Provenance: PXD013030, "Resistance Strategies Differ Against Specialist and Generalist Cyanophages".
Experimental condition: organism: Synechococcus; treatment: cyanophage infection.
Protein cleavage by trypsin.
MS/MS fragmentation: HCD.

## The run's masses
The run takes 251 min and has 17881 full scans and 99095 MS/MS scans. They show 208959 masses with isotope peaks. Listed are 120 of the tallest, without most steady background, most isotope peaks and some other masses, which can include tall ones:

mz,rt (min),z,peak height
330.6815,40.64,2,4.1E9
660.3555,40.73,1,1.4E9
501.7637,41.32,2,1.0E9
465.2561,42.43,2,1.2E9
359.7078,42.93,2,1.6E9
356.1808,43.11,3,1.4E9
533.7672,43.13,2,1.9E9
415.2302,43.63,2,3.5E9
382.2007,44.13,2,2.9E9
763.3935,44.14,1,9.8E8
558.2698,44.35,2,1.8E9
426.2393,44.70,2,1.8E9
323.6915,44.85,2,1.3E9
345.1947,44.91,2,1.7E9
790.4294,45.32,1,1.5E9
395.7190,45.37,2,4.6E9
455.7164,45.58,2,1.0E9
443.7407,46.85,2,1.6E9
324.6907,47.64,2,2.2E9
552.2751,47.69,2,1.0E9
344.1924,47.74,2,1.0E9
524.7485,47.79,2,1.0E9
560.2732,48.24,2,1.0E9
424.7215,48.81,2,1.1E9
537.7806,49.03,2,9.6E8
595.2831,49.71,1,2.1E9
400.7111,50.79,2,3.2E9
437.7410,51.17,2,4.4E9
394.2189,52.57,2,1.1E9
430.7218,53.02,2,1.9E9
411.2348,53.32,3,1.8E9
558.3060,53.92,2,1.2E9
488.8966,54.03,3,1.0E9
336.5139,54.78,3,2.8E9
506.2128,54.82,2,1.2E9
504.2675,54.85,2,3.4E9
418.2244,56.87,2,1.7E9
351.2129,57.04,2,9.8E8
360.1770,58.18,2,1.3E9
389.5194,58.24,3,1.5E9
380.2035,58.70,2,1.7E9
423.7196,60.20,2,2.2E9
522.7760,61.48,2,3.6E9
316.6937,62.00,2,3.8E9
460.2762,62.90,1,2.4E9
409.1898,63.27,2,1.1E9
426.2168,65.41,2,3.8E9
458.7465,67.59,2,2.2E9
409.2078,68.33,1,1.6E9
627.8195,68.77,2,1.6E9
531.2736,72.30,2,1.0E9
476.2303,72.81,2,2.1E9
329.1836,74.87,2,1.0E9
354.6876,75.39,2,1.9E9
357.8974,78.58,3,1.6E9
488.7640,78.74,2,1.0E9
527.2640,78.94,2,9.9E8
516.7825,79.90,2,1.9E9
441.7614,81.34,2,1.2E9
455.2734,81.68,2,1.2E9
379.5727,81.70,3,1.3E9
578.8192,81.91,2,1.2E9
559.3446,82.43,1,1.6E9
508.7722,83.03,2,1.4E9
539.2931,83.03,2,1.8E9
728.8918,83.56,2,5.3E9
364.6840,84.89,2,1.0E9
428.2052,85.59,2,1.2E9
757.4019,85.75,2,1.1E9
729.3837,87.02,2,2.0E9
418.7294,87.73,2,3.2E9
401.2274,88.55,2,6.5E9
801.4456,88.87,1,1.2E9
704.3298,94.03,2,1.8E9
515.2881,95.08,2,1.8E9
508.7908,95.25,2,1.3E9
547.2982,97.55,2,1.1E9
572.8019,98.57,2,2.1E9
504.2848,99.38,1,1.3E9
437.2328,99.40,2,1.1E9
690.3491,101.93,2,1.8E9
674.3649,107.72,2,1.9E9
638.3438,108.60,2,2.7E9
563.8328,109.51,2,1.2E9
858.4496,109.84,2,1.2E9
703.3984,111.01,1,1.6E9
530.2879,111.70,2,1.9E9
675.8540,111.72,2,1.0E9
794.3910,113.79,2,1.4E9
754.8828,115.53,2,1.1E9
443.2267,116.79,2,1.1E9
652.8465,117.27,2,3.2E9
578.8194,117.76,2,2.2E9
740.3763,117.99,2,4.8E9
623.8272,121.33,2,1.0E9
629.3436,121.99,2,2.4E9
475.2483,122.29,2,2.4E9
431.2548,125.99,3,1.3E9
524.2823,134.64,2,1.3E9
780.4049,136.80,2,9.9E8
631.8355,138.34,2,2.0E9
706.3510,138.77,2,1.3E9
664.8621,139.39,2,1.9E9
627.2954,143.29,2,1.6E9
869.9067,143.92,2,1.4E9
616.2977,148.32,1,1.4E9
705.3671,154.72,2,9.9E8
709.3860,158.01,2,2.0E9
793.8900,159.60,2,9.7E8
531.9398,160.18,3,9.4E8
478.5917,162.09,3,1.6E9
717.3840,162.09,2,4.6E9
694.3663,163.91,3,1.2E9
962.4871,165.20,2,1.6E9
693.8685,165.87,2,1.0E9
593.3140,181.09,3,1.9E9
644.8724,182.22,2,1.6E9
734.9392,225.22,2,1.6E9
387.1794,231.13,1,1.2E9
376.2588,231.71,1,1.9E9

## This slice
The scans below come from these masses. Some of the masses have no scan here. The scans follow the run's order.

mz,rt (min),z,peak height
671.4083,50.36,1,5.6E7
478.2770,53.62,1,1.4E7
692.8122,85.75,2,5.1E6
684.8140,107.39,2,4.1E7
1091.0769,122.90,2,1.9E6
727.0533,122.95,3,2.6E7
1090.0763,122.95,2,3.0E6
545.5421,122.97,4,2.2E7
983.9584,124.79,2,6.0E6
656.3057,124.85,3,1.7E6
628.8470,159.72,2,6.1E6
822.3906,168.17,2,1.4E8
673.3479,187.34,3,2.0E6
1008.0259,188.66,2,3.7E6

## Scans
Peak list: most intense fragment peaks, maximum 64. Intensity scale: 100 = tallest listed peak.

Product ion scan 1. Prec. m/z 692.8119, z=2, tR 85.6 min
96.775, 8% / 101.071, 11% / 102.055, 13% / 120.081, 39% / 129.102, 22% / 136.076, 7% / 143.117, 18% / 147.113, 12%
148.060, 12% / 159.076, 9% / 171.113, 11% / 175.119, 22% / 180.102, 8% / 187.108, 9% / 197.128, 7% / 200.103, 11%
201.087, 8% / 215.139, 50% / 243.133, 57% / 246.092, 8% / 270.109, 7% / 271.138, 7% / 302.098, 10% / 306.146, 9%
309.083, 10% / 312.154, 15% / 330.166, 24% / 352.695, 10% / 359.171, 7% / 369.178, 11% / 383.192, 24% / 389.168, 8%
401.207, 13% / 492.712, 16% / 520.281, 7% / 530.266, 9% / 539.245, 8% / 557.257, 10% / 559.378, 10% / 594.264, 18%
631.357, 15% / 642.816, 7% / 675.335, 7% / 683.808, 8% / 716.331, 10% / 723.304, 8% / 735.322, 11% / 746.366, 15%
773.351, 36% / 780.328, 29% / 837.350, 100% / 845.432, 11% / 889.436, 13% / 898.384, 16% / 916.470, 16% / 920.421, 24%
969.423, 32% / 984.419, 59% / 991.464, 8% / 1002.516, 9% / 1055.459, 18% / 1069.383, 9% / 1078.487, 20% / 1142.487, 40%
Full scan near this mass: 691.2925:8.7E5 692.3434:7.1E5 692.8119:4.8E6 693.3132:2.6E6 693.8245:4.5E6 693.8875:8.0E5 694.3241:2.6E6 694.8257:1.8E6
Candidate: LESAFGGESM[Oxidation]ANR
Conf.: almost certain
Peak labels: 102.055 = Imm-E; 120.081 = Imm-F; 159.076 = int. SA; 175.119 = y_1+; 215.139 = a_2+; 243.133 = b_2+; 306.146 = int. SAF; 312.154 = b_3-H2O+; 330.166 = b_3+; 383.192 = b_4-H2O+; 492.712 = y_9++; 530.266 = y_5-CH4SO+; 594.264 = y_5+; 683.808 = precursor-H2O++; 716.331 = y_7-CH4SO+; 723.304 = y_6+; 773.351 = b_8-H2O+; 780.328 = y_7+; 837.350 = y_8+; 920.421 = y_9-CH4SO+; 984.419 = y_9+; 1055.459 = y_10+; 1078.487 = y_11-CH4SO+; 1142.487 = y_11+

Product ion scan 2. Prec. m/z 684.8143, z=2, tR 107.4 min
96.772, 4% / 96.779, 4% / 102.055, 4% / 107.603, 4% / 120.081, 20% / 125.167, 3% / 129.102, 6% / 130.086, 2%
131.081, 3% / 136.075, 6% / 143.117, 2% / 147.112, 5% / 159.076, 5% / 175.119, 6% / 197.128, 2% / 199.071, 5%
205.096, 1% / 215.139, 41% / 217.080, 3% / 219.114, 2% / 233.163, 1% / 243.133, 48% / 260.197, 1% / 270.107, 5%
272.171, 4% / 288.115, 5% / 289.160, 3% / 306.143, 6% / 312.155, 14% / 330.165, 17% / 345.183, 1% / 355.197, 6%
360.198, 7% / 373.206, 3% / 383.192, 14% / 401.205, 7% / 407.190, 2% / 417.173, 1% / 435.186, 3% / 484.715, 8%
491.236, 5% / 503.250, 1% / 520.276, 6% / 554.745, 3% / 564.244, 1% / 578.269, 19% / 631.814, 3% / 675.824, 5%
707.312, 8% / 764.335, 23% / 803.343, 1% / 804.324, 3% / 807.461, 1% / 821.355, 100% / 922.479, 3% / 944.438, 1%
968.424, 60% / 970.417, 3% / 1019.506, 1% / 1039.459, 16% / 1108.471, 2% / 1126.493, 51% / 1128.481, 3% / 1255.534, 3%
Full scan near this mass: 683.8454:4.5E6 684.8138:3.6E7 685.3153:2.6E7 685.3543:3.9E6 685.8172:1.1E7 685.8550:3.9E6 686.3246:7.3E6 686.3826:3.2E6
Compared with scan 1, this peptide measures about 16.00 Da lighter. Shared peaks include that scan's b_2+, b_3+ and y_1+. Moved by the same mass: scan 1's y_5+ to 578.269, y_6+ to 707.312, y_7+ to 764.335, y_8+ to 821.355, y_9+ to 968.424.
Candidate: LESAFGGESMANR
Conf.: almost certain
Peak labels: 102.055 = Imm-E; 120.081 = Imm-F; 131.081 = int. SA-CO; 159.076 = int. SA; 175.119 = y_1+; 199.071 = int. ES-H2O; 205.096 = int. FG; 215.139 = a_2+; 217.080 = int. ES; 219.114 = int. AF; 243.133 = b_2+; 289.160 = y_2+; 306.143 = int. SAF; 312.155 = b_3-H2O+; 330.165 = b_3+; 360.198 = y_3+; 373.206 = a_4+; 383.192 = b_4-H2O+; 401.205 = b_4+; 435.186 = int. ESAF; 484.715 = y_9++; 491.236 = y_4+; 554.745 = y_11-H2O++; 578.269 = y_5+; 707.312 = y_6+; 764.335 = y_7+; 803.343 = y_8-H2O+; 804.324 = y_8-NH3+; 821.355 = y_8+; 968.424 = y_9+; 1039.459 = y_10+; 1126.493 = y_11+; 1255.534 = y_12+

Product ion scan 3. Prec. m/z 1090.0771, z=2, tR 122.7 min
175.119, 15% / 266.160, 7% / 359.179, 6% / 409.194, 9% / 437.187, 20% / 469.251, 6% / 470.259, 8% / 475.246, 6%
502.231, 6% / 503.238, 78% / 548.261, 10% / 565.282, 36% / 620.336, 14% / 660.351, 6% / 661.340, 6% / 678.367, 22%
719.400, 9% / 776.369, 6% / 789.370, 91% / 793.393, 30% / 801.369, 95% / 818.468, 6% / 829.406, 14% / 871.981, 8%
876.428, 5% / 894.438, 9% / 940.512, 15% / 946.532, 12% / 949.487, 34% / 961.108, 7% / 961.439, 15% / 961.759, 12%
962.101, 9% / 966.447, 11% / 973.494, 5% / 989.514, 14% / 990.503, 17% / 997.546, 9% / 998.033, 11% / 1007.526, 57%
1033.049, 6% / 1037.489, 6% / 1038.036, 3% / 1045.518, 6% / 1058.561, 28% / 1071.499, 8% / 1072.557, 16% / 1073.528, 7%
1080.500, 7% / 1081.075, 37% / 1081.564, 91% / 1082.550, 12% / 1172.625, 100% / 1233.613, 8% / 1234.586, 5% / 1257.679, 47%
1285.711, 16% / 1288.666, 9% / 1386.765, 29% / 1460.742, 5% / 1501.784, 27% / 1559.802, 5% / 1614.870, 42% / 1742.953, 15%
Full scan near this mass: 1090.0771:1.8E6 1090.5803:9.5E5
Candidate: NANHKLDTLPEGAVVGTSSLR
Conf.: almost certain
Peak labels: 175.119 = y_1+; 266.160 = int. HK; 409.194 = a_4+; 437.187 = b_4+; 548.261 = b_5-NH3+; 565.282 = b_5+; 620.336 = y_6+; 660.351 = b_6-H2O+; 661.340 = b_6-NH3+; 678.367 = b_6+; 719.400 = y_7+; 776.369 = b_7-NH3+; 793.393 = b_7+; 818.468 = y_8+; 871.981 = y_17++; 876.428 = b_8-H2O+; 894.438 = b_8+; 940.512 = y_18++; 946.532 = y_10+; 989.514 = b_9-H2O+; 990.503 = b_9-NH3+; 997.546 = y_19++; 1007.526 = b_9+; 1033.049 = y_20++; 1058.561 = y_11-NH3+; 1081.075 = precursor-H2O++; 1081.564 = precursor-NH3++; 1172.625 = y_12+; 1233.613 = b_11+; 1285.711 = y_13+; 1386.765 = y_14+; 1460.742 = b_14+; 1501.784 = y_15+; 1559.802 = b_15+; 1614.870 = y_16+; 1742.953 = y_17+

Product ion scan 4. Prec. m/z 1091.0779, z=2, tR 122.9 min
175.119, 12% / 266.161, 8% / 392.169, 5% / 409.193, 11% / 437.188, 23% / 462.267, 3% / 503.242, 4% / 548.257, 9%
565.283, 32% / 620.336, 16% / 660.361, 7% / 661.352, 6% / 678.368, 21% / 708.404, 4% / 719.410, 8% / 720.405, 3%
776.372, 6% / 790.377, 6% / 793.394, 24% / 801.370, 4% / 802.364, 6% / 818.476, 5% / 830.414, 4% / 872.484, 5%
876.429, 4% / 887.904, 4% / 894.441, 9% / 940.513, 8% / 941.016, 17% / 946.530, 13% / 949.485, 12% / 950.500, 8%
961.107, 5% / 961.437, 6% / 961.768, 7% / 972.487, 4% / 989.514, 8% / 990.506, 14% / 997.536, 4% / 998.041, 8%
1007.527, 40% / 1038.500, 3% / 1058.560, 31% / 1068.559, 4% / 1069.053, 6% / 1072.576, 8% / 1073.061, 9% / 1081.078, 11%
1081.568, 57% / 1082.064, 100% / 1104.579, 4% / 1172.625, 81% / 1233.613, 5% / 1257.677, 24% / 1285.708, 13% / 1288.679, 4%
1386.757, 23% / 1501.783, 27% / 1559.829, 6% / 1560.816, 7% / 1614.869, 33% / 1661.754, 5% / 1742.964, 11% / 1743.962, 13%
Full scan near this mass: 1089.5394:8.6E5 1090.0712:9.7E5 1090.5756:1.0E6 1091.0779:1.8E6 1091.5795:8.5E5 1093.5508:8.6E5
Candidate: NANHKLDTLPEGAVVGTSSLR picked at isotope +2
Conf.: almost certain
Peak labels: 175.119 = y_1+; 266.161 = int. HK; 409.193 = a_4+; 437.188 = b_4+; 462.267 = y_4+; 548.257 = b_5-NH3+; 565.283 = b_5+; 620.336 = y_6+; 660.361 = b_6-H2O+; 678.368 = b_6+; 719.410 = y_7+; 776.372 = b_7-NH3+; 793.394 = b_7+; 818.476 = y_8+; 872.484 = y_9-NH3+; 876.429 = b_8-H2O+; 894.441 = b_8+; 940.513 = y_18++; 941.016 = y_18++ isotope; 946.530 = y_10+; 989.514 = b_9-H2O+; 990.506 = b_9-NH3+; 997.536 = y_19++; 998.041 = y_19++ isotope; 1007.527 = b_9+; 1081.078 = precursor-H2O++; 1081.568 = precursor-NH3++; 1082.064 = precursor-NH3++ isotope; 1104.579 = b_10+; 1172.625 = y_12+; 1233.613 = b_11+; 1285.708 = y_13+; 1386.757 = y_14+; 1501.783 = y_15+; 1559.829 = b_15+; 1614.869 = y_16+; 1742.964 = y_17+; 1743.962 = y_17+ isotope

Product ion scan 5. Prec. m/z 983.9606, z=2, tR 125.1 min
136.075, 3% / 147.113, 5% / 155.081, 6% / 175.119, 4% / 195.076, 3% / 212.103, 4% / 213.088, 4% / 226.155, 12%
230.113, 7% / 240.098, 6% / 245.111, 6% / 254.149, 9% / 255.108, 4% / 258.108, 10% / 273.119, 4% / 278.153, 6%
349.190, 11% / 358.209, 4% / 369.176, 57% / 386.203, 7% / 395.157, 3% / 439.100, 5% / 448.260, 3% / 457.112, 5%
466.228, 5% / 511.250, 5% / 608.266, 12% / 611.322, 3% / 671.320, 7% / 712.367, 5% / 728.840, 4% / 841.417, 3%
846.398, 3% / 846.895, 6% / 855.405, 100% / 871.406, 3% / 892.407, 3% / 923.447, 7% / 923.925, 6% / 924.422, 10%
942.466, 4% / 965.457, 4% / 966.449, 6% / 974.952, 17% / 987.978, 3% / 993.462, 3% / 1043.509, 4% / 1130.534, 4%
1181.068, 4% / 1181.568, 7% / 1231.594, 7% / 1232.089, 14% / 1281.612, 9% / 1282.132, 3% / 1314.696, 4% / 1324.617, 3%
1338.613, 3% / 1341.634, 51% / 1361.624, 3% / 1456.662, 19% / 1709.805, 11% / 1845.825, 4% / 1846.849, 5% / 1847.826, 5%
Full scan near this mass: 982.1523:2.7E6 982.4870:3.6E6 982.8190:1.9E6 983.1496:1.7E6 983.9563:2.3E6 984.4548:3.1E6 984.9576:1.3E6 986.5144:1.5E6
Candidate: QEPGVDPNSTTETYVAMK
Conf.: almost certain
Peak labels: 136.075 = Imm-Y; 147.113 = y_1+; 155.081 = int. PG; 212.103 = int. PN; 213.088 = int. DP; 230.113 = a_2+; 240.098 = b_2-H2O+; 254.149 = int. PGV; 258.108 = b_2+; 278.153 = y_2+; 349.190 = y_3+; 369.176 = int. PGVD; 395.157 = b_4-NH3+; 448.260 = y_4+; 466.228 = int. PGVDP; 511.250 = b_5+; 608.266 = b_6-H2O+; 611.322 = y_5+; 671.320 = y_12++; 712.367 = y_6+; 728.840 = y_13++; 841.417 = y_7+; 846.398 = y_16-H2O++; 846.895 = y_16-NH3++; 855.405 = y_16++; 942.466 = y_8+; 974.952 = precursor-H2O++; 1043.509 = y_9+; 1130.534 = y_10+; 1324.617 = y_12-NH3+; 1341.634 = y_12+; 1456.662 = y_13+; 1709.805 = y_16+

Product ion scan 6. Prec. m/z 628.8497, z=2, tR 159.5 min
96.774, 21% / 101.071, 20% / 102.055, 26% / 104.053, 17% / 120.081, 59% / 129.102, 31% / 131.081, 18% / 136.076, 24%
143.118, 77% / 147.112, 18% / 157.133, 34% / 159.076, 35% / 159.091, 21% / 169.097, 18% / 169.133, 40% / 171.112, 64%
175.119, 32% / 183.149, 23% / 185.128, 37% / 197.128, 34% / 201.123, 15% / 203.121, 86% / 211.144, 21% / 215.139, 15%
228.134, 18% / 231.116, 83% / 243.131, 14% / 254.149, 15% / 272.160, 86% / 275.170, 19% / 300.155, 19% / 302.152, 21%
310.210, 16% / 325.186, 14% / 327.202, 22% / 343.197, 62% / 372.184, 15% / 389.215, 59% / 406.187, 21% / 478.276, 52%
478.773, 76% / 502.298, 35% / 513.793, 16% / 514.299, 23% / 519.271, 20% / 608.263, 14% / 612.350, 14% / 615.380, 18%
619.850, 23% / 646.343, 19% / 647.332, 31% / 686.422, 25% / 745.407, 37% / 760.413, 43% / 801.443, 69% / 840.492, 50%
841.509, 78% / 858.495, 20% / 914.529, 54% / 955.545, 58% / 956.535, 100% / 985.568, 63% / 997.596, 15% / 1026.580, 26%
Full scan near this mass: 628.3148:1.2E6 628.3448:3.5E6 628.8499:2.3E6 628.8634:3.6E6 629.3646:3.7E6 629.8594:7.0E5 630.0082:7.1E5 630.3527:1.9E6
Candidate: MVAPIVEE[Carbamidomethyl]IAK
Conf.: about even
Competing matches: MVAPIVE[Carbamidomethyl]EIAK - less likely
Peak labels for the first candidate: 102.055 = Imm-E; 104.053 = Imm-M; 129.102 = y_1-H2O+; 147.112 = y_1+; 201.123 = y_2-NH3+; 203.121 = a_2+; 231.116 = b_2+; 302.152 = b_3+; 310.210 = int. PIV; 478.276 = y_8++; 513.793 = y_9++; 646.343 = y_5+; 745.407 = y_6+; 858.495 = y_7+; 955.545 = y_8+; 1026.580 = y_9+

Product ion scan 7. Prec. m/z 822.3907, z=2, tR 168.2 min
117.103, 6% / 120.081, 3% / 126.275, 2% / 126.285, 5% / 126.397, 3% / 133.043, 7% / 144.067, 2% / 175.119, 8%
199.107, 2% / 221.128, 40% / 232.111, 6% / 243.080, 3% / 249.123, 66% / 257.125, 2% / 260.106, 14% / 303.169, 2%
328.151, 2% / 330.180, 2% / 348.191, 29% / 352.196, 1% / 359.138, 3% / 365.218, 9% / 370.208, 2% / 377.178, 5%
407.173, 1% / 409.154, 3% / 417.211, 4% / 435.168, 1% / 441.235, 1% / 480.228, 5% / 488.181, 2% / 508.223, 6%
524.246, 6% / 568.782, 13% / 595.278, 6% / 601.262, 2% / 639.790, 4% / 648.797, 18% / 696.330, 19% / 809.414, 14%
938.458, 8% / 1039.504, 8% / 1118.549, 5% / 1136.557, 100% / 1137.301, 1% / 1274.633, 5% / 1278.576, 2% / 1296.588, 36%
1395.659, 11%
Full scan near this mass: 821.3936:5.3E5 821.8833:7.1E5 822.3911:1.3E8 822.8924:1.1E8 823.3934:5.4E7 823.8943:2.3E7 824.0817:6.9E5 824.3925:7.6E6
Candidate: TFVC[Carbamidomethyl]PTEITAFSDR
Conf.: almost certain
Peak labels: 120.081 = Imm-F; 133.043 = Imm-C(cam); 175.119 = y_1+; 199.107 = int. PT; 221.128 = a_2+; 232.111 = int. VC[Carbamidomethyl]-CO; 249.123 = b_2+; 260.106 = int. VC[Carbamidomethyl]; 328.151 = int. PTE; 330.180 = b_3-H2O+; 348.191 = b_3+; 359.138 = int. C[Carbamidomethyl]PT; 377.178 = y_3+; 407.173 = int. FVC[Carbamidomethyl]; 441.235 = int. PTEI; 480.228 = a_4+; 488.181 = int. C[Carbamidomethyl]PTE; 508.223 = b_4+; 524.246 = y_4+; 568.782 = y_10++; 595.278 = y_5+; 639.790 = y_11-H2O++; 648.797 = y_11++; 696.330 = y_6+; 809.414 = y_7+; 938.458 = y_8+; 1039.504 = y_9+; 1118.549 = y_10-H2O+; 1136.557 = y_10+; 1278.576 = y_11-H2O+; 1296.588 = y_11+; 1395.659 = y_12+

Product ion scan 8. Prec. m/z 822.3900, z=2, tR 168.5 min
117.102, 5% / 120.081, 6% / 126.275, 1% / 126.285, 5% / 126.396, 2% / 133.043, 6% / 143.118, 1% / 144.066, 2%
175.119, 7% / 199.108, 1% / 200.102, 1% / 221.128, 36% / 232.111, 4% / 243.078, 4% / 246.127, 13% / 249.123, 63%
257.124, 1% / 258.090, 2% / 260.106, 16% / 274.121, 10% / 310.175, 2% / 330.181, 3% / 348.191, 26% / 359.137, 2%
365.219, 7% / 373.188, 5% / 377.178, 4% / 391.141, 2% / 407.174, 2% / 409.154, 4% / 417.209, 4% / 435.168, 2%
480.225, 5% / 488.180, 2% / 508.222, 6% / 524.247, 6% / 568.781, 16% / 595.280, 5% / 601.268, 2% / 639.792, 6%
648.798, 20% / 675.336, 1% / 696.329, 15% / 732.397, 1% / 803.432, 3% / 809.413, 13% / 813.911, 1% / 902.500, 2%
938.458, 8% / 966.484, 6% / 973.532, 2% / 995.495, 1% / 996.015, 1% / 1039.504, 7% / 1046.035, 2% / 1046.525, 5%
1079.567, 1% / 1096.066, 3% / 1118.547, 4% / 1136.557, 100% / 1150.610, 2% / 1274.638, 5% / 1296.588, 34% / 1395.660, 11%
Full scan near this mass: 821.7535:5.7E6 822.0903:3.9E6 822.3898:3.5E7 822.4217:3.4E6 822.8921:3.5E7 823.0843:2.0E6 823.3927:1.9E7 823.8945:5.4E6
The same precursor as scan 7 and at about the same time. The peaks in common include scan 7's y_7+, y_8+, y_9+, y_10+, y_10++, y_11+, y_11++ and y_12+.
Candidate: TFVC[Carbamidomethyl]PTEITAFSDR
Conf.: almost certain
Peak labels: 120.081 = Imm-F; 133.043 = Imm-C(cam); 175.119 = y_1+; 199.108 = int. PT; 221.128 = a_2+; 232.111 = int. VC[Carbamidomethyl]-CO; 249.123 = b_2+; 258.090 = int. C[Carbamidomethyl]P; 260.106 = int. VC[Carbamidomethyl]; 330.181 = b_3-H2O+; 348.191 = b_3+; 359.137 = int. C[Carbamidomethyl]PT; 377.178 = y_3+; 407.174 = int. FVC[Carbamidomethyl]; 480.225 = a_4+; 488.180 = int. C[Carbamidomethyl]PTE; 508.222 = b_4+; 524.247 = y_4+; 568.781 = y_10++; 595.280 = y_5+; 639.792 = y_11-H2O++; 648.798 = y_11++; 696.329 = y_6+; 809.413 = y_7+; 938.458 = y_8+; 1039.504 = y_9+; 1118.547 = y_10-H2O+; 1136.557 = y_10+; 1296.588 = y_11+; 1395.660 = y_12+

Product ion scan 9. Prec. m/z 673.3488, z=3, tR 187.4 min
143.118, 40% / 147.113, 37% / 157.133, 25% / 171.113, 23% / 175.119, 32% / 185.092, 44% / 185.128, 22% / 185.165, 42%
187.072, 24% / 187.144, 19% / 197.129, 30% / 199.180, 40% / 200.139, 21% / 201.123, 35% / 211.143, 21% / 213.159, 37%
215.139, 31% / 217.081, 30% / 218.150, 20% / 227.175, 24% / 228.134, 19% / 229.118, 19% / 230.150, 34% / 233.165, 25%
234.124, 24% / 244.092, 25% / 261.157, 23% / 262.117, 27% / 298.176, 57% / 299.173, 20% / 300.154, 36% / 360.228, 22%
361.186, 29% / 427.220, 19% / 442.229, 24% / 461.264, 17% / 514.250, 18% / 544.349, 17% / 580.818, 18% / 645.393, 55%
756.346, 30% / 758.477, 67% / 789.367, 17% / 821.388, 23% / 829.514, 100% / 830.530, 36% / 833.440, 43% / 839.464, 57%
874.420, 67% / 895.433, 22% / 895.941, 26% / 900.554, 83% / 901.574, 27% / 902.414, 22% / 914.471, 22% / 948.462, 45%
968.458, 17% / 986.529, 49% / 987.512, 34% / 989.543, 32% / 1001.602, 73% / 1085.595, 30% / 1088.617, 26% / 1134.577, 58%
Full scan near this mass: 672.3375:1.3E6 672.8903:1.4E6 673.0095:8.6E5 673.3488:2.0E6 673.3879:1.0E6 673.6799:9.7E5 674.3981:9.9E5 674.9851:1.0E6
Candidate: GEIAAINGLDLDGSDLSLNK picked at isotope +3
Conf.: more likely than not
Competing matches: GEIAAIN[Deamidated]GLDLDGSDLSLNK picked at isotope +2 - less likely
Peak labels for the first candidate: 147.113 = y_1+; 187.072 = b_2+; 261.157 = y_2+; 300.154 = b_3+; 442.229 = b_5+; 833.440 = y_8+; 839.464 = b_9+; 948.462 = y_9+

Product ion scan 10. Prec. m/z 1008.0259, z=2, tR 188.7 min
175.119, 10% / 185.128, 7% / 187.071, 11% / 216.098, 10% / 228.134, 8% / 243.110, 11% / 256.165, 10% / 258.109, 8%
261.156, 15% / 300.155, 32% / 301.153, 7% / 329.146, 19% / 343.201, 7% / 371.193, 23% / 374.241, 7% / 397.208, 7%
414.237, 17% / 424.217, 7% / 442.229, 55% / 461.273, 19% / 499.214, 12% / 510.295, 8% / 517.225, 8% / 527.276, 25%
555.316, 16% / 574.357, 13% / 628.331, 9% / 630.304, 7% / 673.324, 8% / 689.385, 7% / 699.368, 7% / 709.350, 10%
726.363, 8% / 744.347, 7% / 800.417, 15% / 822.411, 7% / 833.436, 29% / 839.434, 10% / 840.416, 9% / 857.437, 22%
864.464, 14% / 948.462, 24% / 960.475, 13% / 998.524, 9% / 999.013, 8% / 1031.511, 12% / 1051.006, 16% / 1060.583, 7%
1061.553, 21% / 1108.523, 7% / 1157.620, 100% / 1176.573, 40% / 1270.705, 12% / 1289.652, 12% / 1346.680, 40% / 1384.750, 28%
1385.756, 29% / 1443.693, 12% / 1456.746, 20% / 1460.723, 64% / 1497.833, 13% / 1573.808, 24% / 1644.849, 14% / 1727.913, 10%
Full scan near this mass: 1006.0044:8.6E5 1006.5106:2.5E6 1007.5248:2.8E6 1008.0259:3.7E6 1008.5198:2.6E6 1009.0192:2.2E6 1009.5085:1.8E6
Candidate: GEIAAINGLDLDGSDLSLNK
Conf.: highly likely
Peak labels: 185.128 = int. IA; 187.071 = b_2+; 228.134 = int. IN; 256.165 = int. IAA; 261.156 = y_2+; 300.155 = b_3+; 343.201 = a_4+; 371.193 = b_4+; 374.241 = y_3+; 414.237 = a_5+; 424.217 = b_5-H2O+; 442.229 = b_5+; 461.273 = y_4+; 555.316 = b_6+; 574.357 = y_5+; 689.385 = y_6+; 709.350 = b_8-NH3+; 833.436 = y_8+; 948.462 = y_9+; 999.013 = precursor-H2O++; 1061.553 = y_10+; 1176.573 = y_11+; 1289.652 = y_12+; 1346.680 = y_13+; 1443.693 = y_14-NH3+; 1460.723 = y_14+; 1573.808 = y_15+; 1644.849 = y_16+

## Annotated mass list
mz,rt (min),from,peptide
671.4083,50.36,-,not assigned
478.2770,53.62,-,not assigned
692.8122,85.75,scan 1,LESAFGGESM[Oxidation]ANR
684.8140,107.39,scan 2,LESAFGGESMANR
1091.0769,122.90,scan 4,NANHKLDTLPEGAVVGTSSLR picked at isotope +2
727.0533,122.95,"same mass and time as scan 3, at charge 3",NANHKLDTLPEGAVVGTSSLR
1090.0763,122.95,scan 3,NANHKLDTLPEGAVVGTSSLR
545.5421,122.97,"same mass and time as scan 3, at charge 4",NANHKLDTLPEGAVVGTSSLR
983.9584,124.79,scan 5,QEPGVDPNSTTETYVAMK
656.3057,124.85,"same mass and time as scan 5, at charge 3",QEPGVDPNSTTETYVAMK
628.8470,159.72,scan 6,MVAPIVEE[Carbamidomethyl]IAK (only a guess)
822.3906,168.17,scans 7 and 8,TFVC[Carbamidomethyl]PTEITAFSDR
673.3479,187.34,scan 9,GEIAAINGLDLDGSDLSLNK picked at isotope +3 (uncertain)
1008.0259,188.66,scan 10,GEIAAINGLDLDGSDLSLNK